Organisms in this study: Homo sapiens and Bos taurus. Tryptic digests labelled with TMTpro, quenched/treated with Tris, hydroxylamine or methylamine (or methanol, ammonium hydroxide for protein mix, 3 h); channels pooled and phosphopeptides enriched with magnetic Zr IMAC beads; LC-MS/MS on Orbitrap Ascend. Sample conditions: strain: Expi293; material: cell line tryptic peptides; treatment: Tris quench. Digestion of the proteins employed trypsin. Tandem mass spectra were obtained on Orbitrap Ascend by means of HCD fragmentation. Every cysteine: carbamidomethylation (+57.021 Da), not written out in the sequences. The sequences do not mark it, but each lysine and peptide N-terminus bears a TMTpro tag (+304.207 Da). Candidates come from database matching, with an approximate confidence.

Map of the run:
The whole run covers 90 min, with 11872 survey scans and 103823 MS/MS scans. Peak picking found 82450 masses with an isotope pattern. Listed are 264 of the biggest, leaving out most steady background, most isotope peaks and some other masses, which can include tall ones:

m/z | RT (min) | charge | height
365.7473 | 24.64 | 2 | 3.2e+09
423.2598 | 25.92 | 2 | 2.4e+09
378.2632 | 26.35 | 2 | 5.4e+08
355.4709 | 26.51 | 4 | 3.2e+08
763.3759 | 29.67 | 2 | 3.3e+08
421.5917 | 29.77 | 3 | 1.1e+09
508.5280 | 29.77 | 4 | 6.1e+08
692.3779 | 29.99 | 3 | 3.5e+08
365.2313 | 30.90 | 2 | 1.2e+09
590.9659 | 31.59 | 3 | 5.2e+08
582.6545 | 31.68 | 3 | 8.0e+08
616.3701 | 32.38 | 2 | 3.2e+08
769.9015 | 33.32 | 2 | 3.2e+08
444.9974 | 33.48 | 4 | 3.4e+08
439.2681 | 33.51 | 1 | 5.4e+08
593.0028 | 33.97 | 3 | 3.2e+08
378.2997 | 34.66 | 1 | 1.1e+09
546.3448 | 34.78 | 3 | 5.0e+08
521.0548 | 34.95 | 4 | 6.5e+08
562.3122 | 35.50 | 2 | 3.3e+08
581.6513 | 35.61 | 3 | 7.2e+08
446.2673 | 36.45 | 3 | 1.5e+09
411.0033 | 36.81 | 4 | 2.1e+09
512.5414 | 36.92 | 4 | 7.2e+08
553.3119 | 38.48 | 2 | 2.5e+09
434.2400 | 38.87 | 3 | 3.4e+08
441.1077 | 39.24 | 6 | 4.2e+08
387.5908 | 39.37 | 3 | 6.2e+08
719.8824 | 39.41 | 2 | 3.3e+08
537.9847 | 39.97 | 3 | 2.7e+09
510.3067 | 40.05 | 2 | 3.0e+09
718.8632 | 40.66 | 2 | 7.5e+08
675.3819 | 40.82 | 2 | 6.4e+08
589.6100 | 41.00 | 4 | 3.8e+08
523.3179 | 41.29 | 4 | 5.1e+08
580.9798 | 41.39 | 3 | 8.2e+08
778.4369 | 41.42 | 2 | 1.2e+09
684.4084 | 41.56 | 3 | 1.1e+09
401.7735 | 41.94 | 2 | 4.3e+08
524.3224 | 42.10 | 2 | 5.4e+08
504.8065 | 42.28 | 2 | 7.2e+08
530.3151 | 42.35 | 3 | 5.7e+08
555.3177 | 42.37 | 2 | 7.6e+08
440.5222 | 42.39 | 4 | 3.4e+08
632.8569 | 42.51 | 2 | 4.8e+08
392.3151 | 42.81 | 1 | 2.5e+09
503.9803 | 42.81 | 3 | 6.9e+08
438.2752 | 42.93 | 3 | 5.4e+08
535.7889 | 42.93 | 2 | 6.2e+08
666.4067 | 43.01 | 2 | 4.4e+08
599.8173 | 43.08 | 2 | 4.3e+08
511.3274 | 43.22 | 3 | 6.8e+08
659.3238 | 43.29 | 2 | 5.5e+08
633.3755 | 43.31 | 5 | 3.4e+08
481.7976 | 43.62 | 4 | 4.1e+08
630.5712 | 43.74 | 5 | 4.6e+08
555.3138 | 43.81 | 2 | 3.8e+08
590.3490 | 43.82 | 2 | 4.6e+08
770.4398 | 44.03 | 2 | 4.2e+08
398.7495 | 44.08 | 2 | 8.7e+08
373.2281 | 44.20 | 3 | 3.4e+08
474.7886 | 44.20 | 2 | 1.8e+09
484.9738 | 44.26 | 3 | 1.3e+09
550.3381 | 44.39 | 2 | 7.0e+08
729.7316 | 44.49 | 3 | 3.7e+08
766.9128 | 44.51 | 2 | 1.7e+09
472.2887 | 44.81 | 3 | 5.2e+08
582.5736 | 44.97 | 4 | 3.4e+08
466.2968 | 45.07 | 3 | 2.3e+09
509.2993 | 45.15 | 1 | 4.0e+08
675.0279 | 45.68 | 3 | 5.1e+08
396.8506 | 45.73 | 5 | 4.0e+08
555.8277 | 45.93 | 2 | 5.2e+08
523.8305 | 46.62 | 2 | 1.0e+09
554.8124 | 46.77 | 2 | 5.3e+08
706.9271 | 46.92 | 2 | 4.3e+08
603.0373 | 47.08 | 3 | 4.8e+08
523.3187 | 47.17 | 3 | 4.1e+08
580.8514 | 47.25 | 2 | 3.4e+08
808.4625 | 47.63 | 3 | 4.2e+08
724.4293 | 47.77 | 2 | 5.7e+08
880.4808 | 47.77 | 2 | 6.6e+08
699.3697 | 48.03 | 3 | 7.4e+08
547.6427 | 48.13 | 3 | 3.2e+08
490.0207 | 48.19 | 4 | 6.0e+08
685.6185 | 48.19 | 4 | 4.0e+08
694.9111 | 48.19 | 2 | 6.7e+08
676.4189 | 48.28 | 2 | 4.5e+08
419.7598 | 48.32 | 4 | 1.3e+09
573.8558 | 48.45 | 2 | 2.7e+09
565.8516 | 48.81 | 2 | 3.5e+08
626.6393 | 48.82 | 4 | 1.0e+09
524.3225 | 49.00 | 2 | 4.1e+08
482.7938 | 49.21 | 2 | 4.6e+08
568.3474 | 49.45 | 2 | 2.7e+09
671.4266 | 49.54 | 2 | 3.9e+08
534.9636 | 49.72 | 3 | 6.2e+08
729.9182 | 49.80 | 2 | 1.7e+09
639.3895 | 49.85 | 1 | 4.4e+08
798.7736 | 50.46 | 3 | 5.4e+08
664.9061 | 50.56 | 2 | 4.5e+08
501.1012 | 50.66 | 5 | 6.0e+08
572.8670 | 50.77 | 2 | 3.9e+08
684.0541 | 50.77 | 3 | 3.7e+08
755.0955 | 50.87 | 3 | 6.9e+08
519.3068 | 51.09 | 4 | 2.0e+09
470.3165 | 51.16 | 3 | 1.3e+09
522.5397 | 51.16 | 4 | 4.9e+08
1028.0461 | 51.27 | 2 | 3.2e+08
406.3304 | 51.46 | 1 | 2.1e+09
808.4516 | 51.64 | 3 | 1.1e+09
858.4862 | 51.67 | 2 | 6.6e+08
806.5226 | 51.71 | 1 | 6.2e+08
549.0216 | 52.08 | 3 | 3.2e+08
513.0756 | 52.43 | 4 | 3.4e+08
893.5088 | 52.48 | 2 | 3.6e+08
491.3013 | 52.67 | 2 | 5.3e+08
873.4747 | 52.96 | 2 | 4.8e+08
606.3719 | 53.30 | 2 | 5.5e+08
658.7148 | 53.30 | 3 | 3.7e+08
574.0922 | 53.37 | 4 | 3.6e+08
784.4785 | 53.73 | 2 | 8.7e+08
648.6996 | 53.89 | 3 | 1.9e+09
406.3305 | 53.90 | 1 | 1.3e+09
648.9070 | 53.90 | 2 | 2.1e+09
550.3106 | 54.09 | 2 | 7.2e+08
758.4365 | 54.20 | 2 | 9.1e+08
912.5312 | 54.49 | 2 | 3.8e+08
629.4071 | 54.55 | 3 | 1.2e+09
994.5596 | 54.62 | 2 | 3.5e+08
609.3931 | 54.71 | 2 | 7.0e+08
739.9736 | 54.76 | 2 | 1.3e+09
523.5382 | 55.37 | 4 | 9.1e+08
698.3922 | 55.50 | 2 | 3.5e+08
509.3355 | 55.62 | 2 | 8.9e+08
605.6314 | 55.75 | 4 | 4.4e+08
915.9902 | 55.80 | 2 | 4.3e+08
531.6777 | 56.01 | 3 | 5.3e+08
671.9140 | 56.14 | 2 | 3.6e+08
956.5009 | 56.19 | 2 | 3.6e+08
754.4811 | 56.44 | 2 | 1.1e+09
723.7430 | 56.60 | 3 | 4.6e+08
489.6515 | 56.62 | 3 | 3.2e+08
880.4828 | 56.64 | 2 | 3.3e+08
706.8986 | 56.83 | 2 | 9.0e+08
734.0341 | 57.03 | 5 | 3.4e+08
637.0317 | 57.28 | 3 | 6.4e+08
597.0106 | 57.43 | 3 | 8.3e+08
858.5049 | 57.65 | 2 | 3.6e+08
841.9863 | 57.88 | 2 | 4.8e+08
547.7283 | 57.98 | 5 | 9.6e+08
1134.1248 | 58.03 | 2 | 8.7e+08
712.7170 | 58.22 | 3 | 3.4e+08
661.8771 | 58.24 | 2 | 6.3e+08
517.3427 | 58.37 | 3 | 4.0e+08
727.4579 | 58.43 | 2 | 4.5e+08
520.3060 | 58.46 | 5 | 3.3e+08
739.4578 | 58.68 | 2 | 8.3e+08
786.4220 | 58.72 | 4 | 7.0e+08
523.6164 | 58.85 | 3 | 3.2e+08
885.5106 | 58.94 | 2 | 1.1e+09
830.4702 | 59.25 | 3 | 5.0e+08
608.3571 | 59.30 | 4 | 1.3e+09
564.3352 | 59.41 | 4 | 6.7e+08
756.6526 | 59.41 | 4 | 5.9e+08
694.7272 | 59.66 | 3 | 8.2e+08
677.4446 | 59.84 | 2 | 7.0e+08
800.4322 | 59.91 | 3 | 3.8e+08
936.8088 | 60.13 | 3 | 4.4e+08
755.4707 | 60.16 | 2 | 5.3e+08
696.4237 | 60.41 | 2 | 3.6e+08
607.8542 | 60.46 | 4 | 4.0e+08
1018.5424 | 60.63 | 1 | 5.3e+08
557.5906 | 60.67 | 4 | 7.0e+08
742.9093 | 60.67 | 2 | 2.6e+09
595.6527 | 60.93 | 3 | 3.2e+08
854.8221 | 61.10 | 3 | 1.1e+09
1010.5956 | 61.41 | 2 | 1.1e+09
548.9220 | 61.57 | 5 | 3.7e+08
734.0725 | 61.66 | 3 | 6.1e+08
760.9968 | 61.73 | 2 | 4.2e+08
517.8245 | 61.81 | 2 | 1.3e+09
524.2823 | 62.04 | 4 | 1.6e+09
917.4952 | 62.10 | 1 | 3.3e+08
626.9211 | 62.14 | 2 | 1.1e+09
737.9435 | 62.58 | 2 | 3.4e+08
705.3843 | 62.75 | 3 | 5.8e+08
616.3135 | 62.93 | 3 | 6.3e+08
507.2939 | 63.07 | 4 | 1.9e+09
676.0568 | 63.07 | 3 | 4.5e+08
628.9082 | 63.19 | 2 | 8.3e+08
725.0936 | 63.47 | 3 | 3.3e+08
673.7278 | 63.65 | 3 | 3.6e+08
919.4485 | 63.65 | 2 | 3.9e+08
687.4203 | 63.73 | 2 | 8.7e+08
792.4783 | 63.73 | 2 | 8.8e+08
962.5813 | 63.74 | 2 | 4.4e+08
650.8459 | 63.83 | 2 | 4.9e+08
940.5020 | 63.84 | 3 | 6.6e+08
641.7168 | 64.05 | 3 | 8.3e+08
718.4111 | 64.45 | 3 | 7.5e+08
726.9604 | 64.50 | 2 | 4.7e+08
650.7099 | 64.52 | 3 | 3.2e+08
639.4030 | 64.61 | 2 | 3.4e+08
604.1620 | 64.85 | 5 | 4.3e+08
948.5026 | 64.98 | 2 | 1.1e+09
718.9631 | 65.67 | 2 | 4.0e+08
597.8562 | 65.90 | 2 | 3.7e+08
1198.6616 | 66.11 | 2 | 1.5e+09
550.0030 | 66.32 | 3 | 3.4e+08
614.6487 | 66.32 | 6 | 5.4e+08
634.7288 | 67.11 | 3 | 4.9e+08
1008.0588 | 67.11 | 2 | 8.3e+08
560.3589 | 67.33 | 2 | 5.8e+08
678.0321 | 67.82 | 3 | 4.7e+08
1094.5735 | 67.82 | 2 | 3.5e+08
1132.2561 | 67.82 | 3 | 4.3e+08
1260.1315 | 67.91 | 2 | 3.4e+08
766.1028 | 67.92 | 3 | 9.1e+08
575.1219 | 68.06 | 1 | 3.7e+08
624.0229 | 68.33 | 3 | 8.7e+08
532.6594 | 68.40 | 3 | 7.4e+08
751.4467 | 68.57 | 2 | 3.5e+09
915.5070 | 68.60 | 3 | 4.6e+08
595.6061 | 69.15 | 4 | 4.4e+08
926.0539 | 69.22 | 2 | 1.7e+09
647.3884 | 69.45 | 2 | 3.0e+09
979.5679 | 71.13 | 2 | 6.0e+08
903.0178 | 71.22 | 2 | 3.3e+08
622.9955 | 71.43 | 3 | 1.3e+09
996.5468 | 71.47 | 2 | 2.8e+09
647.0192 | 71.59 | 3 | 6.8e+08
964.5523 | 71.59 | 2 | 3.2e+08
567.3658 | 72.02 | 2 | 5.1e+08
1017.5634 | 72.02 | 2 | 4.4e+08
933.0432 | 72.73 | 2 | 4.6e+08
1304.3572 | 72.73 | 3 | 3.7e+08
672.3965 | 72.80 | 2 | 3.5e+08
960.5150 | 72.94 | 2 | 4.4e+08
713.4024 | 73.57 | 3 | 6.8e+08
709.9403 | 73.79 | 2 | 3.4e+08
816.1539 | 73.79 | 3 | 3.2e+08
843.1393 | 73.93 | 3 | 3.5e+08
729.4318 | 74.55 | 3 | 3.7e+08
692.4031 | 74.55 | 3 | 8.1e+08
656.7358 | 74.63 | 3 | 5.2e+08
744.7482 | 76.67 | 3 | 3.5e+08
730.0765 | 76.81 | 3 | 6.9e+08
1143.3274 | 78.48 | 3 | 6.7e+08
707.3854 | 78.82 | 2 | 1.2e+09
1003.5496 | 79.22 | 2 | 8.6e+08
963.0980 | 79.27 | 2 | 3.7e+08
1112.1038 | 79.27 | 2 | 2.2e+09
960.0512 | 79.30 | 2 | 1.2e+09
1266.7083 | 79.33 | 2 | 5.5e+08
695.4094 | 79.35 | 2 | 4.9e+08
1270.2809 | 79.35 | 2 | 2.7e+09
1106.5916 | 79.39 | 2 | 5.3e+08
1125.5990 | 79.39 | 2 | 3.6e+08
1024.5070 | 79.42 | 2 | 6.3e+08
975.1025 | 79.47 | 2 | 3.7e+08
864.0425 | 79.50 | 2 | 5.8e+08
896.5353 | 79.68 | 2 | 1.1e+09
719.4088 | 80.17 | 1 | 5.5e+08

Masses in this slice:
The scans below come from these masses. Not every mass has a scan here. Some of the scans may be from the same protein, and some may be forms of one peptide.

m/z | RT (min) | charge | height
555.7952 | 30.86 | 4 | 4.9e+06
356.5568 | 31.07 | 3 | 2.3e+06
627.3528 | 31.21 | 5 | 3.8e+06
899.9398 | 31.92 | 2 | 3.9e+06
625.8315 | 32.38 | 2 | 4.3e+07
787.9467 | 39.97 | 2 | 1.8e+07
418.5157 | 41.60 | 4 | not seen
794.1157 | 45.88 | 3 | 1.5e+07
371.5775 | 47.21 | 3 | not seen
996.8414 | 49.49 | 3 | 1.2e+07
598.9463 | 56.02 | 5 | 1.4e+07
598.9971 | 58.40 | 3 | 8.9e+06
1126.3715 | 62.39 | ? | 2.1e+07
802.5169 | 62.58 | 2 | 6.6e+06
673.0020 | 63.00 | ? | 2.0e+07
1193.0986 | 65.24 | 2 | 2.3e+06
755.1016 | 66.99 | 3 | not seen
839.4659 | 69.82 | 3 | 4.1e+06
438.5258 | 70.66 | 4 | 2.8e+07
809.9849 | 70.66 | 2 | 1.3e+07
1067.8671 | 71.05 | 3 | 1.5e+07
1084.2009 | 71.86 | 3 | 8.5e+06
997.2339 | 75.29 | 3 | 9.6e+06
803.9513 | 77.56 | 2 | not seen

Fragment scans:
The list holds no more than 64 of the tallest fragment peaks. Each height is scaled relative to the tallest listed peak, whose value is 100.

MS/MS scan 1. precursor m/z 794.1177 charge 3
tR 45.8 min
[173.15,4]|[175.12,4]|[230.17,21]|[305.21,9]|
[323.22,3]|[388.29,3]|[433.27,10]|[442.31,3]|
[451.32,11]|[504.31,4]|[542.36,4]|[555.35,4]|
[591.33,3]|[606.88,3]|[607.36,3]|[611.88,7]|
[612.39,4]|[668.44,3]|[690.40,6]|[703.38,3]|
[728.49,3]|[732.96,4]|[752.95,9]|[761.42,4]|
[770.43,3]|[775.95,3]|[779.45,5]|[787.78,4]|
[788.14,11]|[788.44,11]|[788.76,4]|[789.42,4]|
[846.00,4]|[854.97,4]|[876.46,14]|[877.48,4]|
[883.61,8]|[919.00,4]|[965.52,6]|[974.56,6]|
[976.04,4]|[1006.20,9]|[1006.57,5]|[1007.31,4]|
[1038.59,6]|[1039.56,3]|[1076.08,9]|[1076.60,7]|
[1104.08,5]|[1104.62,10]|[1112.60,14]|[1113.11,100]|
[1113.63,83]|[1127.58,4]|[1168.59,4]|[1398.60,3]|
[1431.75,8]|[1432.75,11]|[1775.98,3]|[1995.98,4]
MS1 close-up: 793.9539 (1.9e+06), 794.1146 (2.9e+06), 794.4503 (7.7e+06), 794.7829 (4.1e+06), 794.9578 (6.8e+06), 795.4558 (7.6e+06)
Interpretation: QASVADYEETVKK
Match probability: 0.99
From: Alpha-aminoadipic semialdehyde dehydrogenase (ALDH7A1, P49419)
Explained peaks: {"whole tag": 305.21, "b1": 433.27, "y2++": 442.31, "y1": 451.32, "b2": 504.31, "y4++": 542.36, "b3": 591.33, "y5++": 606.88, "b4": 690.40, "y7++": 752.95, "precursor-NH3+++": 788.44, "b6": 876.46, "y2": 883.61, "b12++": 965.52, "y12++": 974.56, "b8": 1168.59}

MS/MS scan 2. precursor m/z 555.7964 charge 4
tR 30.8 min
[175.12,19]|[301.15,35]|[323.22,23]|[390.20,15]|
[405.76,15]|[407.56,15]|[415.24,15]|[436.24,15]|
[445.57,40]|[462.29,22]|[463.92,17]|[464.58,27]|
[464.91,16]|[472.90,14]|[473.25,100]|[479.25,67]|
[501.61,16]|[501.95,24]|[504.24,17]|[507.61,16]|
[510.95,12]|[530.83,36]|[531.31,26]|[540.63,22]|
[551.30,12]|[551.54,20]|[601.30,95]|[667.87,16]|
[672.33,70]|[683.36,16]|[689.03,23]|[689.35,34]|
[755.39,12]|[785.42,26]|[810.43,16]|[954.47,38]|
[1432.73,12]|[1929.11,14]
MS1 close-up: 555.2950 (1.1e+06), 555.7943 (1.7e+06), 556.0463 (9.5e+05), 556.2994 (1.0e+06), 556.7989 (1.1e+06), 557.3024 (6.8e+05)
Interpretation: unidentified

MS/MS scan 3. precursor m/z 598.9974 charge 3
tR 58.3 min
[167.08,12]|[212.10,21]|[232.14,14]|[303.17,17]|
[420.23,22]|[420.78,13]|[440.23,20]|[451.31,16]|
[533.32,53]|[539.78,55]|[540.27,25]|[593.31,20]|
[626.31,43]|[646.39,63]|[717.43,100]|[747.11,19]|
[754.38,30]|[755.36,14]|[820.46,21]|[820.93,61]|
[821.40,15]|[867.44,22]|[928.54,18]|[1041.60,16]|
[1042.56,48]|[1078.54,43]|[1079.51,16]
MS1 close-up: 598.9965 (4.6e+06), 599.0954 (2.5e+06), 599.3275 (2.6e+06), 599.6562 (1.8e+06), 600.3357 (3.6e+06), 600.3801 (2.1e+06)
Interpretation: DILAPNLQWHAGR
Match probability: 0.99
From: Dynein axonemal assembly factor 5 (DNAAF5, Q86Y56)
Explained peaks: {"int PN": 212.10, "y2": 232.14, "y3": 303.17, "b1": 420.23, "y4": 440.23, "b2": 533.32, "y9++": 539.78, "precursor-NH3+++": 593.31, "y5": 626.31, "b3": 646.39, "b4": 717.43, "y6": 754.38, "y7": 867.44, "b6": 928.54, "b7": 1041.60, "y9": 1078.54}

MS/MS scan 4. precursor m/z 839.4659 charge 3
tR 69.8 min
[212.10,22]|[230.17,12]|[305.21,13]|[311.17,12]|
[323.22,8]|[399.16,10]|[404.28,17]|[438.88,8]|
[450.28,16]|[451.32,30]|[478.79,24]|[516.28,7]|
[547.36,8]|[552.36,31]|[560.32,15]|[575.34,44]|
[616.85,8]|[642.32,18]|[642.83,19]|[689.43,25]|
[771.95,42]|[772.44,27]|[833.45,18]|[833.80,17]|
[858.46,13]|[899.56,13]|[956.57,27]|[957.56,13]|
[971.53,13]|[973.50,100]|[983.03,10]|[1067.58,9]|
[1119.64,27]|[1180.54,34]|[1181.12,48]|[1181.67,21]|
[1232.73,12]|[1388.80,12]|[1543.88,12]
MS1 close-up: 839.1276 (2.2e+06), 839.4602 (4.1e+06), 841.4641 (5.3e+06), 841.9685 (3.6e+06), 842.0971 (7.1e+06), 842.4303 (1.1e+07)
Interpretation: VGNPWDPNVLYGPLHTK via the M+1 peak
Match probability: 0.85
Alternatives: anything else [0.15]
From: Alpha-aminoadipic semialdehyde dehydrogenase (ALDH7A1, P49419)
Explained peaks: {"int NP": 212.10, "whole tag": 305.21, "int PWD": 399.16, "b1": 404.28, "y5++": 450.28, "y1": 451.32, "y6++": 478.79, "a3": 547.36, "y2": 552.36, "y7++": 560.32, "b3": 575.34, "y3": 689.43, "y11++": 771.95, "precursor-NH3+++": 833.45, "b5": 858.46, "y5": 899.56, "y6": 956.57, "b6": 973.50, "y7": 1119.64, "y8": 1232.73}

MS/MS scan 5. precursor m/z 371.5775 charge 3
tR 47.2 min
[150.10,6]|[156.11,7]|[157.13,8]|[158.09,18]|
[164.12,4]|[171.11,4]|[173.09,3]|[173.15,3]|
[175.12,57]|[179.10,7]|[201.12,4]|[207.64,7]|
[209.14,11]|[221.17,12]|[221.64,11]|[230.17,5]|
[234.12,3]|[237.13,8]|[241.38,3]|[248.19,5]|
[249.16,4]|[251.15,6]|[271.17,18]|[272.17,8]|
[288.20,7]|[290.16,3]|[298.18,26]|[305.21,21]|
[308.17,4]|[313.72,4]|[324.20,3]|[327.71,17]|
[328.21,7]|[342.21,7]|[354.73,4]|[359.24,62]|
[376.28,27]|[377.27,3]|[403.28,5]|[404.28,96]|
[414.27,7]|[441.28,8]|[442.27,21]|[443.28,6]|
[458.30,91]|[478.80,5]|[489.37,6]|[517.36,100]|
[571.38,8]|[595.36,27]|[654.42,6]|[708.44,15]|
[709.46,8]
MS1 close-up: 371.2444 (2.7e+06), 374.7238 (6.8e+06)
Interpretation: HVLLGLR via the M+1 peak
Match probability: 0.90
From: FERM domain-containing protein 8 (FRMD8, Q9BZ67)
Explained peaks: {"y1-NH3": 158.09, "y1": 175.12, "b1++": 221.64, "b2++": 271.17, "y2": 288.20, "whole tag": 305.21, "b3++": 327.71, "a1": 414.27, "y4-NH3": 441.28, "b1": 442.27, "y4": 458.30, "y5": 571.38, "b3": 654.42}

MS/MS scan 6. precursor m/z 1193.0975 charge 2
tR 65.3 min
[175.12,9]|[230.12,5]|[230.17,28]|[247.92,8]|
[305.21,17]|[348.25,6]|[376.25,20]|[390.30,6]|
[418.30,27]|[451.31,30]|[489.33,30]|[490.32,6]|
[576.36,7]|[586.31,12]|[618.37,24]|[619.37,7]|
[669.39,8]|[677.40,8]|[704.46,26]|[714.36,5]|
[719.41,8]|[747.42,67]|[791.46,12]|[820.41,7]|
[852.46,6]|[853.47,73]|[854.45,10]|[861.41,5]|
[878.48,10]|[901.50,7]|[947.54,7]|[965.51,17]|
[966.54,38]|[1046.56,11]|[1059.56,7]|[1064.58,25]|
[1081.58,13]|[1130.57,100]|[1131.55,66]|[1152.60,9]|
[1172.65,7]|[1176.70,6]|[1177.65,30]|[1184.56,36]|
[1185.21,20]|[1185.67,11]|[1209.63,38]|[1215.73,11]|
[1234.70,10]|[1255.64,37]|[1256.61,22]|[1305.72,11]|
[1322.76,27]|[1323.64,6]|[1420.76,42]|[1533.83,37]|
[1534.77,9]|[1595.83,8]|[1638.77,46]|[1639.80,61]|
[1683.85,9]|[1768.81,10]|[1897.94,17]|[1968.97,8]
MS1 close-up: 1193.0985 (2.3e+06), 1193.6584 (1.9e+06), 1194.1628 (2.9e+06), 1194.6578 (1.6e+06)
Interpretation: ALEEPGPAADPTAFQGPWAR
Match probability: 0.90
From: Dynein axonemal assembly factor 5 (DNAAF5, Q86Y56)
Explained peaks: {"y1": 175.12, "whole tag": 305.21, "a1": 348.25, "b1": 376.25, "b2": 489.33, "y5": 586.31, "b3": 618.37, "y6": 714.36, "b4": 747.42, "y7": 861.41, "b6": 901.50, "y10": 1130.57, "precursor-NH3++": 1184.56, "b10": 1255.64, "y16": 1638.77}
Another precursor seems to contribute: LASTNSSVLGADLPSSMK, 2+, precursor 1193.66. Ions: y1 451.31, y5 853.47, b6 878.48, b7 965.51, b8 1064.58, y7 1081.58, y9 1209.63, b11 1305.72, b13 1533.83

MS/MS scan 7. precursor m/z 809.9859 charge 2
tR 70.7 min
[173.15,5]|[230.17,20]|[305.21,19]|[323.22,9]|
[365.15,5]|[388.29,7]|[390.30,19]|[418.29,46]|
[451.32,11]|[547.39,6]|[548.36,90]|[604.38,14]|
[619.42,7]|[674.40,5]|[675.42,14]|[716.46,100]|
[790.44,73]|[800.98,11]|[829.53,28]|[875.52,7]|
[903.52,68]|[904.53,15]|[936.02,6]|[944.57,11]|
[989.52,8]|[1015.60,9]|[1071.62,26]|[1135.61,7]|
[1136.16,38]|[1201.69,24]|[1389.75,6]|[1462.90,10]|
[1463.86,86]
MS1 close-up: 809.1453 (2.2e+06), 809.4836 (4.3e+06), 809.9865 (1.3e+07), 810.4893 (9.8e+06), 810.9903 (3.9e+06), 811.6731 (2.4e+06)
Interpretation: IWADIPAPK
Match probability: 0.99
From: Alpha-aminoadipic semialdehyde dehydrogenase (ALDH7A1, P49419)
Explained peaks: {"whole tag": 305.21, "a1": 390.30, "b1": 418.29, "y1": 451.32, "y2": 548.36, "b2": 604.38, "y3": 619.42, "b3": 675.42, "y4": 716.46, "b4": 790.44, "precursor-H2O++": 800.98, "y5": 829.53, "b5": 903.52, "y6": 944.57, "y7": 1015.60, "b7": 1071.62, "y8": 1201.69}

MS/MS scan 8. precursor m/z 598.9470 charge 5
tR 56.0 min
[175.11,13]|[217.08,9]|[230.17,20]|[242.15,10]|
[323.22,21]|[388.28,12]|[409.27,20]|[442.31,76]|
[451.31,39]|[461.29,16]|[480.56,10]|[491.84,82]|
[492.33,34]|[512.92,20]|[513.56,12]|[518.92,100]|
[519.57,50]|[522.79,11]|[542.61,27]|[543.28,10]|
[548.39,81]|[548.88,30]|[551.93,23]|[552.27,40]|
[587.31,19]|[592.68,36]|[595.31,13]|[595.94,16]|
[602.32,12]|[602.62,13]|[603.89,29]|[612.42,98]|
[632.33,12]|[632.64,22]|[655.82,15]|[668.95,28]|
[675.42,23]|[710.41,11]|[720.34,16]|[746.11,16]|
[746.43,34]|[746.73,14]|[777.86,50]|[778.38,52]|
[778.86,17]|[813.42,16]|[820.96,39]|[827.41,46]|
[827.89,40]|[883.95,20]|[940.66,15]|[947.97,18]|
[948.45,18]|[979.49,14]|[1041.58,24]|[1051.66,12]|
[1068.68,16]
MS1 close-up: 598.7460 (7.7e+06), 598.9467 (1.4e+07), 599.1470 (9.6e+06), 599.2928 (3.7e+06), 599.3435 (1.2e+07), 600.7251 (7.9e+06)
Interpretation: VGLTHTMEHEDVIQIVKK via the M+1 peak
Match probability: 0.85
Alternatives: anything else [0.15]
From: Developmentally-regulated GTP-binding protein 2 (DRG2, P55039)
Explained peaks: {"y2++": 442.31, "y1": 451.31, "y3++": 491.84, "b11+++": 518.92, "b7++": 522.79, "y4++": 548.39, "b12+++": 551.93, "b12+++ isotope": 552.27, "b8++": 587.31, "y5-NH3++": 603.89, "y5++": 612.42, "b14+++": 632.33, "y6++": 668.95, "b11++": 777.86, "b12++": 827.41, "b13++": 883.95, "b14++": 947.97}

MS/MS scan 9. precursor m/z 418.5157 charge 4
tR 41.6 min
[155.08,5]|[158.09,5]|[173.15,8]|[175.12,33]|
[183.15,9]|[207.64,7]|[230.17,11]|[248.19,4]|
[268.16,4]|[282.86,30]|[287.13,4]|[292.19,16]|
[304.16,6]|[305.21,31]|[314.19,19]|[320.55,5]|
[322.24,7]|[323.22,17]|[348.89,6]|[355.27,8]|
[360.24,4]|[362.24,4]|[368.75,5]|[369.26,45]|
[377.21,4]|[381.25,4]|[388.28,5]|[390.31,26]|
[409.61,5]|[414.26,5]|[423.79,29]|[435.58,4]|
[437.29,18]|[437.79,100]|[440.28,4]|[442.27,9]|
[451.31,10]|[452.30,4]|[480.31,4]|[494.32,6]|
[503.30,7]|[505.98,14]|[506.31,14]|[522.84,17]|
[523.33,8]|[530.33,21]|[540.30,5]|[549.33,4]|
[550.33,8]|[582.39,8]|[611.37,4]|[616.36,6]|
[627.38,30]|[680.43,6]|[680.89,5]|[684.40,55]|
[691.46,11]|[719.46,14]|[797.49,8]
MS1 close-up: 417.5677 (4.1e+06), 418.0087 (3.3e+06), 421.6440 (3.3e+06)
Interpretation: KHIGPLLER
Match probability: 0.99
From: Dynein axonemal assembly factor 5 (DNAAF5, Q86Y56)
Explained peaks: {"int GP": 155.08, "y1-NH3": 158.09, "y1": 175.12, "int IGP": 268.16, "y2-NH3": 287.13, "b2+++": 292.19, "y2": 304.16, "whole tag": 305.21, "y5++": 314.19, "b4+++": 348.89, "b1++": 369.26, "b5+++": 381.25, "precursor-NH3++++": 414.26, "b2++": 437.79, "b3++": 494.32, "b4++": 522.84, "y4": 530.33, "y5": 627.38, "y6": 684.40}

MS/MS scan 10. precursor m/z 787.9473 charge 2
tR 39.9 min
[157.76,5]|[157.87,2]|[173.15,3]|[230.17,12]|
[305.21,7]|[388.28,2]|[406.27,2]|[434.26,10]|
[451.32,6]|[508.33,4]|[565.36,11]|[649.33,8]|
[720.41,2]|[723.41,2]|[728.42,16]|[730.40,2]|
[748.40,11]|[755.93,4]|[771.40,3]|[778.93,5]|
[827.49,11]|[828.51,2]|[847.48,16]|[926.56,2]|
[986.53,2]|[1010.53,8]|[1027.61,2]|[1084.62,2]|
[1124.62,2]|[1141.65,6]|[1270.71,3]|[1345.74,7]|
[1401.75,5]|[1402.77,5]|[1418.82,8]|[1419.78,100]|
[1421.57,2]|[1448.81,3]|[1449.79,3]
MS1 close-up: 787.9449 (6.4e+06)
Interpretation: EGGTVVYGGK
Match probability: 0.99
From: Alpha-aminoadipic semialdehyde dehydrogenase (ALDH7A1, P49419)
Explained peaks: {"whole tag": 305.21, "b1": 434.26, "y1": 451.32, "y2": 508.33, "y3": 565.36, "y4": 728.42, "b5-H2O": 730.40, "b5": 748.40, "y5": 827.49, "b6": 847.48, "y6": 926.56, "y7": 1027.61, "y8": 1084.62, "y9-NH3": 1124.62, "y9": 1141.65}

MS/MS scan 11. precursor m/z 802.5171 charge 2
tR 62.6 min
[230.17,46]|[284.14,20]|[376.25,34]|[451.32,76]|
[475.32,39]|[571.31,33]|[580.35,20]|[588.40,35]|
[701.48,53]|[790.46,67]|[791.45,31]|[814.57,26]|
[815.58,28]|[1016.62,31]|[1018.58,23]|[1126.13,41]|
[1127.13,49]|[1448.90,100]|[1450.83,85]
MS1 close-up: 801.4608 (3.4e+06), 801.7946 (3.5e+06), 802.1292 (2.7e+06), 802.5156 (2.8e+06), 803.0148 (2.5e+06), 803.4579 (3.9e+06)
Interpretation: AVILIGGPQK
Match probability: 0.99
From: Mannose-1-phosphate guanylyltransferase regulatory subunit alpha (GMPPA, Q96IJ6)
Explained peaks: {"b1": 376.25, "y1": 451.32, "b2": 475.32, "b3": 588.40, "b4": 701.48, "y5": 790.46, "b5": 814.57, "y7": 1016.62}

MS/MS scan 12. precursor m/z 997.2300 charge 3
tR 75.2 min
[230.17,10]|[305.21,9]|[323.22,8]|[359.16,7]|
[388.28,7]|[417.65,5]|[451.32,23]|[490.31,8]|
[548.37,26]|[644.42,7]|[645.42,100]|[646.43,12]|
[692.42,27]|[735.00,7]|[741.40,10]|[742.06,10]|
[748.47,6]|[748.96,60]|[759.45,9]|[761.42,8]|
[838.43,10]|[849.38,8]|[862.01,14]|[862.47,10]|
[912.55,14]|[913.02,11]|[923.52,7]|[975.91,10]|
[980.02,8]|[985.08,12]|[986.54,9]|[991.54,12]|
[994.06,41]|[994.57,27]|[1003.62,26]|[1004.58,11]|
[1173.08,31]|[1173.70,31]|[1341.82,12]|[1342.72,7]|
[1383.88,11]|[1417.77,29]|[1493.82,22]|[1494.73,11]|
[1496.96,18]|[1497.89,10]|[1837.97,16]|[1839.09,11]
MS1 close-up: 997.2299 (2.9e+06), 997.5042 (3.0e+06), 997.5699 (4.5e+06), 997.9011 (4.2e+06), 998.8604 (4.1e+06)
Interpretation: YQLEIKIPETYPFNPPK
Match probability: 0.99
From: Ubiquitin-conjugating enzyme E2 K (UBE2K, P61086)
Explained peaks: {"whole tag": 305.21, "y3++": 323.22, "y1": 451.32, "y2": 548.37, "y3": 645.42, "b6++": 692.42, "b7++": 748.96, "y4": 759.45, "b9++": 862.01, "b10++": 912.55, "b11-H2O++": 985.08, "y6-NH3": 986.54, "precursor-NH3+++": 991.54, "b11++": 994.06, "y10": 1493.82, "b7": 1496.96}

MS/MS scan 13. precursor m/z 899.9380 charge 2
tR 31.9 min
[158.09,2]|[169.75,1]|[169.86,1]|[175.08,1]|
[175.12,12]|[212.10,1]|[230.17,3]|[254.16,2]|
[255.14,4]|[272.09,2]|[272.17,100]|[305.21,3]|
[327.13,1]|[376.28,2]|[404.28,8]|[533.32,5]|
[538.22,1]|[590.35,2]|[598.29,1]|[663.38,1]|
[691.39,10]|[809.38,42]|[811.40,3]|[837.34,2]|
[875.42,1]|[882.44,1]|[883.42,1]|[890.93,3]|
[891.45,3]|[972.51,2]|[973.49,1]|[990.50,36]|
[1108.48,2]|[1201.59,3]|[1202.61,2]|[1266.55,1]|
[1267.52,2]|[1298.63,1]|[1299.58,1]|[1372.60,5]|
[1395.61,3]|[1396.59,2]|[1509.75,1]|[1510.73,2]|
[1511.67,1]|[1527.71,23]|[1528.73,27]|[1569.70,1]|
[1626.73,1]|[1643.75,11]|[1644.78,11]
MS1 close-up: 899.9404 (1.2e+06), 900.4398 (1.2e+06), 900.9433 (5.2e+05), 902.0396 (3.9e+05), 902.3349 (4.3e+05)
Interpretation: VEGTPSDPNPNDPR
Match probability: 0.99
From: Mannose-1-phosphate guanylyltransferase regulatory subunit alpha (GMPPA, Q96IJ6)
Explained peaks: {"y1-NH3": 158.09, "y1": 175.12, "y2-H2O": 254.16, "y2-NH3": 255.14, "y2": 272.17, "whole tag": 305.21, "int DPN": 327.13, "a1": 376.28, "b1": 404.28, "b2": 533.32, "int PNPND": 538.22, "b3": 590.35, "y5": 598.29, "b4": 691.39, "y7": 809.38, "precursor-H2O++": 890.93, "b7": 990.50, "b9": 1201.59, "y12": 1266.55, "y13": 1395.61, "b12": 1527.71, "b12 isotope": 1528.73}

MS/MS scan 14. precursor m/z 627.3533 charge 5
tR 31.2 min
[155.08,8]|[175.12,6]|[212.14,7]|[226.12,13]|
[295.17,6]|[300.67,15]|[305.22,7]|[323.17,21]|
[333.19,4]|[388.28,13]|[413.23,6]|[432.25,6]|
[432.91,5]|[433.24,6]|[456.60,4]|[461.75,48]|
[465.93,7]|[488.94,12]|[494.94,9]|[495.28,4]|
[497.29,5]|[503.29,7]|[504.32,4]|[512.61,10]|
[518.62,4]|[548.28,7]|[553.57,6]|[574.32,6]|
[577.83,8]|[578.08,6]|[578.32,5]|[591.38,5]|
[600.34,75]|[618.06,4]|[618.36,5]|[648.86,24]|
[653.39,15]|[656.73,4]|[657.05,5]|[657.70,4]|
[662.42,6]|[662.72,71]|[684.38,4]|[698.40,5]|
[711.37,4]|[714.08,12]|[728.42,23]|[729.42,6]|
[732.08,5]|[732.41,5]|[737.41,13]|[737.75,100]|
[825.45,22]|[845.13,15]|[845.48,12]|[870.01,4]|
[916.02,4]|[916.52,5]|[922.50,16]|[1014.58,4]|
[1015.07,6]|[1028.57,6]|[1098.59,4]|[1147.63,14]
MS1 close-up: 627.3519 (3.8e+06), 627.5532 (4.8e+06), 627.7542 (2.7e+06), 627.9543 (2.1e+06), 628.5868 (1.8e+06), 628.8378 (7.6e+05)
Interpretation: RRPEPAGGGNVSAKPGAPPQPAVSAR
Match probability: 0.99
From: Uncharacterized protein C1orf122 (C1orf122, Q6ZSJ8)
Explained peaks: {"int PG": 155.08, "y1": 175.12, "int PQ": 226.12, "y6++": 300.67, "int PPQ": 323.17, "y3": 333.19, "y8++": 413.23, "y4": 432.25, "b10+++": 432.91, "y9++": 461.75, "b11+++": 465.93, "b12+++": 494.94, "b6-H2O++": 497.29, "y5": 503.29, "b13+++": 518.62, "int PGAPPQ": 548.28, "y12++": 574.32, "int SAK": 591.38, "y6": 600.34, "b10++": 648.86, "b14+++": 662.72, "b11++": 698.40, "y7-NH3": 711.37, "b16+++": 714.08, "b17+++": 737.75, "y8": 825.45, "b20+++": 845.13, "y9": 922.50, "y12": 1147.63}

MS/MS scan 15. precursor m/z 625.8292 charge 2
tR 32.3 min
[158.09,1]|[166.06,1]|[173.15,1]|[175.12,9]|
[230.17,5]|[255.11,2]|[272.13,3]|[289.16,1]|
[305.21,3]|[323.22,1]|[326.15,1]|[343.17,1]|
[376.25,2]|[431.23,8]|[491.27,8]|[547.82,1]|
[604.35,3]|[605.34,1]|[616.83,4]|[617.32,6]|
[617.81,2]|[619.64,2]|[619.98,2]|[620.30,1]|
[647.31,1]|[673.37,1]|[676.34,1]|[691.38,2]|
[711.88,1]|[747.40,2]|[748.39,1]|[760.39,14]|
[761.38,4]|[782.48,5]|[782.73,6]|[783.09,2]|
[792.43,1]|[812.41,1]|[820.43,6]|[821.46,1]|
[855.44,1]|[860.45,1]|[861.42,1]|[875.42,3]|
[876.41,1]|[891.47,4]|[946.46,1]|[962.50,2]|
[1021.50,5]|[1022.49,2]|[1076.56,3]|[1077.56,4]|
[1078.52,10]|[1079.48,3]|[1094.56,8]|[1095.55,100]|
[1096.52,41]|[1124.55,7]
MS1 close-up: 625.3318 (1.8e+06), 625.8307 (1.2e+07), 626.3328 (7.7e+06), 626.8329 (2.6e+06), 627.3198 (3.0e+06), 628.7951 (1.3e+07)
Interpretation: ACRGAAGQR
Match probability: 0.35
Alternatives: anything else [0.65]
From: Small G protein signaling modulator 3 (SGSM3, A0AAA9TPE9, Bos taurus), if the peptide is right
Explained peaks: {"y1-NH3": 158.09, "y1": 175.12, "whole tag": 305.21, "y3-NH3": 343.17, "b1": 376.25, "y4": 431.23, "precursor-H2O++": 616.83, "precursor-NH3++": 617.32, "b5": 820.43, "y8": 875.42, "b6": 891.47, "b8": 1076.56}

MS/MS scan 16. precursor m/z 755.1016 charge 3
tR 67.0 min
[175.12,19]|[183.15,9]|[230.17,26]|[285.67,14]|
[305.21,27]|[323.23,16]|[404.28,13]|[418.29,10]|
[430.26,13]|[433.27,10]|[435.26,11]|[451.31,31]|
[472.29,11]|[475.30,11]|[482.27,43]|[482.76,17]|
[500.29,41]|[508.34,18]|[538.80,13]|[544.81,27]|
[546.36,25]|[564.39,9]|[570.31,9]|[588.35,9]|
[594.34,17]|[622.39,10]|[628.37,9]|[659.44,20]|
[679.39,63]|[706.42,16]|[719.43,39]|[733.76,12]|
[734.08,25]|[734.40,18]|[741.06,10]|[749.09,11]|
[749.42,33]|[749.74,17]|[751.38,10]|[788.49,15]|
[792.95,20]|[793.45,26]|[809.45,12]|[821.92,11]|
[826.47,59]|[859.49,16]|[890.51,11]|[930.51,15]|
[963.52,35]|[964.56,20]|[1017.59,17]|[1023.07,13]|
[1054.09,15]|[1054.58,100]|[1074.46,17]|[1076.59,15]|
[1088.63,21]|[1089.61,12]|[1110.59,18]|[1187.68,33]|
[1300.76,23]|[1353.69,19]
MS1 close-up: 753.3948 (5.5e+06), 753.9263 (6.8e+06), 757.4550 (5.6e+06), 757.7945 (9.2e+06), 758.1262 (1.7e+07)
Interpretation: VAAIEATGAVIHFGNGK
Match probability: 0.99
From: Dynein axonemal assembly factor 5 (DNAAF5, Q86Y56)
Explained peaks: {"b1": 404.28, "y1": 451.31, "y6++": 482.27, "y2": 508.34, "y7++": 538.80, "b3": 546.36, "y8++": 588.35, "y3": 622.39, "b4": 659.44, "b12++": 719.43, "precursor-H2O+++": 749.09, "b5": 788.49, "b13++": 792.95, "b13++ isotope": 793.45, "y5-NH3": 809.45, "y5": 826.47, "y14++": 859.49, "y16++": 930.51, "y6": 963.52, "b8": 1017.59, "b9": 1088.63, "b10": 1187.68, "b11": 1300.76}

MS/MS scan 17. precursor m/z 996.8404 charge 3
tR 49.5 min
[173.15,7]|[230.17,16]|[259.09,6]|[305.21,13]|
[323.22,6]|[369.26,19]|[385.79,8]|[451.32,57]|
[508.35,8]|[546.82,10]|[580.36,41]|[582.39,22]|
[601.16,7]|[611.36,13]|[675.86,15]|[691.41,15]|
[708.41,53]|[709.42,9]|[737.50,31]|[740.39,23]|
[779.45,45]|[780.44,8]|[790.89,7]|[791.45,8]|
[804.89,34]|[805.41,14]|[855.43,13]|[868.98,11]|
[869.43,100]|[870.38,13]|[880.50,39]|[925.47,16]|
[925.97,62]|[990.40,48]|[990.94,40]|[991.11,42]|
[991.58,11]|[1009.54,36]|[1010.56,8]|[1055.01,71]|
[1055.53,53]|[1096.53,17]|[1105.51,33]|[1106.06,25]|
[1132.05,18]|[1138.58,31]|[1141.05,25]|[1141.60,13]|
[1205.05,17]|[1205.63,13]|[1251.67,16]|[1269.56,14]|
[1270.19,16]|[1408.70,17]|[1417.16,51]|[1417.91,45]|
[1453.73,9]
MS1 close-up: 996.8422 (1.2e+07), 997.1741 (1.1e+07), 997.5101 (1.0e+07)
Interpretation: KPEEEEEEELEETAQEK
Match probability: 0.99
From: U3 small nucleolar RNA-interacting protein 2 (RRP9, O43818)
Explained peaks: {"int EE": 259.09, "whole tag": 305.21, "b1++": 369.26, "y1": 451.32, "b4++": 546.82, "y2": 580.36, "b5++": 611.36, "b6++": 675.86, "y3": 708.41, "b1": 737.50, "b7++": 740.39, "y4": 779.45, "b9++": 869.43, "y5": 880.50, "b10++": 925.97, "y6": 1009.54, "b12++": 1055.01, "b13-H2O++": 1096.53, "b13++": 1105.51, "b14-H2O++": 1132.05, "y7": 1138.58, "b14++": 1141.05, "y8": 1251.67}

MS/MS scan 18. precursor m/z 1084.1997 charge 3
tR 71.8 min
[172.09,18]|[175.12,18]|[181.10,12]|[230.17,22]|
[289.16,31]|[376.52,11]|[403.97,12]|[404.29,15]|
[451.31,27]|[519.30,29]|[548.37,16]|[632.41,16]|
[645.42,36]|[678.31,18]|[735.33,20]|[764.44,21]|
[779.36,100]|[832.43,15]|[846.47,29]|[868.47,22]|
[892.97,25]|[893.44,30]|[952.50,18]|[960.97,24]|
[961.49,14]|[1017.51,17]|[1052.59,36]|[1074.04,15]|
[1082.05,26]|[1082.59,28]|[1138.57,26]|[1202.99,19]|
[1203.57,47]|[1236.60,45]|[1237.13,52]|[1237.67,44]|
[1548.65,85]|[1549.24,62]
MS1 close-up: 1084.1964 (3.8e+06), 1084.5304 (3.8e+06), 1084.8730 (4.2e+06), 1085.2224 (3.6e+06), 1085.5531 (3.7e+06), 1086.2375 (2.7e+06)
Interpretation: VDLVDENFTELRGEIAGPPDTPYEGGR
Match probability: 0.90
From: Ubiquitin-conjugating enzyme E2 K (UBE2K, P61086)
Explained peaks: {"y1": 175.12, "y3": 289.16, "b1": 404.29, "b2": 519.30, "y6": 678.31, "y7": 779.36, "b5": 846.47, "b12++": 868.47, "y17++": 892.97, "b14-H2O++": 952.50, "b14++": 961.49, "b17++": 1082.05, "y21++": 1138.57}

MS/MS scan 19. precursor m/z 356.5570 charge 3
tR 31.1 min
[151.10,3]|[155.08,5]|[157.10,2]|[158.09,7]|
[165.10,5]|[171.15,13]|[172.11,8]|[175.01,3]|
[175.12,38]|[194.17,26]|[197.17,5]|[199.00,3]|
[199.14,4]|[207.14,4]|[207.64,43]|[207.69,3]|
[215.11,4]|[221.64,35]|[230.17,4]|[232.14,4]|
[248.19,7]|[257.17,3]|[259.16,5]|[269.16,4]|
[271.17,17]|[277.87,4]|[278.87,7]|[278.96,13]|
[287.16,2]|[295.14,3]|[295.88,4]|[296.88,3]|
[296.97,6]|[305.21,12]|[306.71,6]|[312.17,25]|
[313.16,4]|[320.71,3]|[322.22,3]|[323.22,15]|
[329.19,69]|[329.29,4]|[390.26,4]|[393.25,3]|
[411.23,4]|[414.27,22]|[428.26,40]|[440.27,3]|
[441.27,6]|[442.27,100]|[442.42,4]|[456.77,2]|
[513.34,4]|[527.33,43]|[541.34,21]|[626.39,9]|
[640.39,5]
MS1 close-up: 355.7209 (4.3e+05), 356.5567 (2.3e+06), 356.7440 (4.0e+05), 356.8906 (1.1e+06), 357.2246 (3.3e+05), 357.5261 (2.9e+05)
Interpretation: HVVVPGR
Match probability: 0.99
From: STAM-binding protein (STAMBP, O95630)
Explained peaks: {"int PG": 155.08, "y1-NH3": 158.09, "y3++": 165.10, "y1": 175.12, "y2-NH3": 215.11, "b1++": 221.64, "y2": 232.14, "b2++": 271.17, "whole tag": 305.21, "y3-NH3": 312.17, "b3++": 320.71, "y3": 329.19, "y4-NH3": 411.23, "a1": 414.27, "y4": 428.26, "b1": 442.27, "a2": 513.34, "y5": 527.33, "b2": 541.34, "y6": 626.39, "b3": 640.39}

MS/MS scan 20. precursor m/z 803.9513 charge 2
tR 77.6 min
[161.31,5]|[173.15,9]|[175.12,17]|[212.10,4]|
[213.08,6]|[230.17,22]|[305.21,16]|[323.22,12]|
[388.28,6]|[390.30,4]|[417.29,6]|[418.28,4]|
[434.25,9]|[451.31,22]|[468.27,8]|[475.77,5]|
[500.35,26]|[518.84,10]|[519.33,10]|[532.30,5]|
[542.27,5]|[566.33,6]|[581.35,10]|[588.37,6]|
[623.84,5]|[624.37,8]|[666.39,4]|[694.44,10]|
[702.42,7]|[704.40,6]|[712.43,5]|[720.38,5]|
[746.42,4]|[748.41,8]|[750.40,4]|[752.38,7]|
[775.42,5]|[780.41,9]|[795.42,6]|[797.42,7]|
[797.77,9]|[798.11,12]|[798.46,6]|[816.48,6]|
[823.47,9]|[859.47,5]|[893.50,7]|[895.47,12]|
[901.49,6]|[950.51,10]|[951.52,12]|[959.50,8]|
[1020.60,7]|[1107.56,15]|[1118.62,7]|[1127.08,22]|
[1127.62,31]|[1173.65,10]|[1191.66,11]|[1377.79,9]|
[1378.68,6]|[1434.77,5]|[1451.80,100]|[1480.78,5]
Interpretation: EGSGLFPDLLVR
Match probability: 0.90
From: Dynein axonemal assembly factor 5 (DNAAF5, Q86Y56)
Explained peaks: {"y1": 175.12, "whole tag": 305.21, "b1": 434.25, "y4": 500.35, "y6": 712.43, "b5": 748.41, "precursor-NH3++": 795.42, "b6": 895.47, "b8": 1107.56, "y11": 1173.65}

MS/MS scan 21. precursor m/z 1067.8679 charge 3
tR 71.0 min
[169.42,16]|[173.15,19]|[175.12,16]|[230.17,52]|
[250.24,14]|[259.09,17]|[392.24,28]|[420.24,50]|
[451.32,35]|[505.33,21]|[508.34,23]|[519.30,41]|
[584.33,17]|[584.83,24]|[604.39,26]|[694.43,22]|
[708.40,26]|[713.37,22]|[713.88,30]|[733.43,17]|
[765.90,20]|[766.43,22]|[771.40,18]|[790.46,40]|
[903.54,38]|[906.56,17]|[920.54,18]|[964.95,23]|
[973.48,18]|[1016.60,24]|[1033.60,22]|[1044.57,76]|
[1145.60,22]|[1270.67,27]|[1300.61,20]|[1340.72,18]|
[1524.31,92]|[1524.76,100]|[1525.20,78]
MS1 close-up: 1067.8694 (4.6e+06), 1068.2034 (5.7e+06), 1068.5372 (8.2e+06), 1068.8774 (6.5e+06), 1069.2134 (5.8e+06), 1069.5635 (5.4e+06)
Interpretation: SIVEGIIEEEEEDEEGSESISKR
Match probability: 0.90
From: Protein phosphatase methylesterase 1 (PPME1, Q9Y570)
Explained peaks: {"y1": 175.12, "b1": 392.24, "b2": 505.33, "y8++": 584.33, "y8++ isotope": 584.83, "b3": 604.39, "y10++": 713.37, "b4": 733.43, "b5": 790.46, "b6": 903.54}

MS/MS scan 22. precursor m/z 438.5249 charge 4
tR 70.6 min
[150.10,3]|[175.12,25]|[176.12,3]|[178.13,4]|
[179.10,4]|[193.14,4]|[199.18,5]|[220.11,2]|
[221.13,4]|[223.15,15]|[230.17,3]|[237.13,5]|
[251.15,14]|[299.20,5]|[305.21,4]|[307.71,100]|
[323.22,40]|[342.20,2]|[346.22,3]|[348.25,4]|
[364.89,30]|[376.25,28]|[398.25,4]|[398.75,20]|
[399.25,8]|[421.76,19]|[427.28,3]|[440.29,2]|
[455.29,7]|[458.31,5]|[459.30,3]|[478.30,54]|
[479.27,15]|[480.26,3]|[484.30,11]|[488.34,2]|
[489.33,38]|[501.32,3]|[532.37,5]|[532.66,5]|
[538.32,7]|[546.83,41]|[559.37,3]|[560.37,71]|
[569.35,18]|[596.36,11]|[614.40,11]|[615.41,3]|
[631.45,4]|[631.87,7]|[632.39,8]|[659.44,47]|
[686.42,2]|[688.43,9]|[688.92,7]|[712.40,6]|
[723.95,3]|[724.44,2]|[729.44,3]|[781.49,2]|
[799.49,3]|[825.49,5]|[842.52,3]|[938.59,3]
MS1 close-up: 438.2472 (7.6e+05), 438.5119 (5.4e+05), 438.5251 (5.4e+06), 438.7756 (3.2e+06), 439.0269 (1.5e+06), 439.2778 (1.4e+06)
Interpretation: ALAVHLLDLGLRR
Match probability: 0.99
From: Dynein axonemal assembly factor 5 (DNAAF5, Q86Y56)
Explained peaks: {"y1": 175.12, "int HL-CO": 223.15, "int VH": 237.13, "int HL": 251.15, "y5-NH3++": 299.20, "whole tag": 305.21, "y5++": 307.71, "int LLD": 342.20, "a1": 348.25, "y9+++": 364.89, "b1": 376.25, "b5++": 398.75, "y7++": 421.76, "y3-NH3": 427.28, "int LGLR": 440.29, "b6++": 455.29, "y8++": 478.30, "y4-NH3": 484.30, "b2": 489.33, "y4": 501.32, "a3": 532.37, "y9-NH3++": 538.32, "y9++": 546.83, "b3": 560.37, "b8++": 569.35, "y10++": 596.36, "y5": 614.40, "b4": 659.44, "y12++": 688.43, "y6-NH3": 712.40, "y6": 729.44, "y7-NH3": 825.49}

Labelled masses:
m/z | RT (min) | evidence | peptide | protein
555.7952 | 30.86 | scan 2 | no label | -
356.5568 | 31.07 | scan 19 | HVVVPGR | STAMBP
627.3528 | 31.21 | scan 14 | RRPEPAGGGNVSAKPGAPPQPAVSAR | C1orf122
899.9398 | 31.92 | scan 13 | VEGTPSDPNPNDPR | GMPPA
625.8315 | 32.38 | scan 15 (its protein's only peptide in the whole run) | ACRGAAGQR (only a guess) | SGSM3, if the peptide is right (rests on one peptide)
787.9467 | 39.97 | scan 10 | EGGTVVYGGK | ALDH7A1
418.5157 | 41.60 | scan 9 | KHIGPLLER | DNAAF5
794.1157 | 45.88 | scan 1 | QASVADYEETVKK | ALDH7A1
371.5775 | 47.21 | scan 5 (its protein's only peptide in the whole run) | HVLLGLR via the M+1 peak | FRMD8 (rests on one peptide)
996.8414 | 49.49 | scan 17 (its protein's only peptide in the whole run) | KPEEEEEEELEETAQEK | RRP9 (rests on one peptide)
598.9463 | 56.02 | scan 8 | VGLTHTMEHEDVIQIVKK via the M+1 peak | DRG2
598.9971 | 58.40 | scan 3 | DILAPNLQWHAGR | DNAAF5
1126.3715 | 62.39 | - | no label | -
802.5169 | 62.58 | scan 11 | AVILIGGPQK | GMPPA
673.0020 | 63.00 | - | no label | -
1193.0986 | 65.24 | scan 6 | ALEEPGPAADPTAFQGPWAR | DNAAF5
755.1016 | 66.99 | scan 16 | VAAIEATGAVIHFGNGK | DNAAF5
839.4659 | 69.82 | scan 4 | VGNPWDPNVLYGPLHTK via the M+1 peak | ALDH7A1
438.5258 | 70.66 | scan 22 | ALAVHLLDLGLRR | DNAAF5
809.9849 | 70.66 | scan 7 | IWADIPAPK | ALDH7A1
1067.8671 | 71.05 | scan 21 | SIVEGIIEEEEEDEEGSESISKR | PPME1
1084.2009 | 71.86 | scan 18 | VDLVDENFTELRGEIAGPPDTPYEGGR | UBE2K
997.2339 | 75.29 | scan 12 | YQLEIKIPETYPFNPPK | UBE2K
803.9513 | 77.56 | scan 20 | EGSGLFPDLLVR | DNAAF5

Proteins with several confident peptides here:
- Scans 1, 4, 7 and 10: 4 peptides of Alpha-aminoadipic semialdehyde dehydrogenase (ALDH7A1, P49419). These scans cover residues 82-94, 101-109, 359-375 and 391-400 of its 539 residues.
- Scans 3, 6, 9, 16, 20 and 22: 6 peptides of Dynein axonemal assembly factor 5 (DNAAF5, Q86Y56). These scans cover residues 56-75, 94-106, 225-241, 561-569, 656-668 and 815-826 of its 855 residues.
- Scans 11 and 13: 2 peptides of Mannose-1-phosphate guanylyltransferase regulatory subunit alpha (GMPPA, Q96IJ6). These scans cover residues 4-13 and 353-366 of its 420 residues.
- Scans 12 and 18: 2 peptides of Ubiquitin-conjugating enzyme E2 K (UBE2K, P61086). These scans cover residues 29-72 of its 200 residues.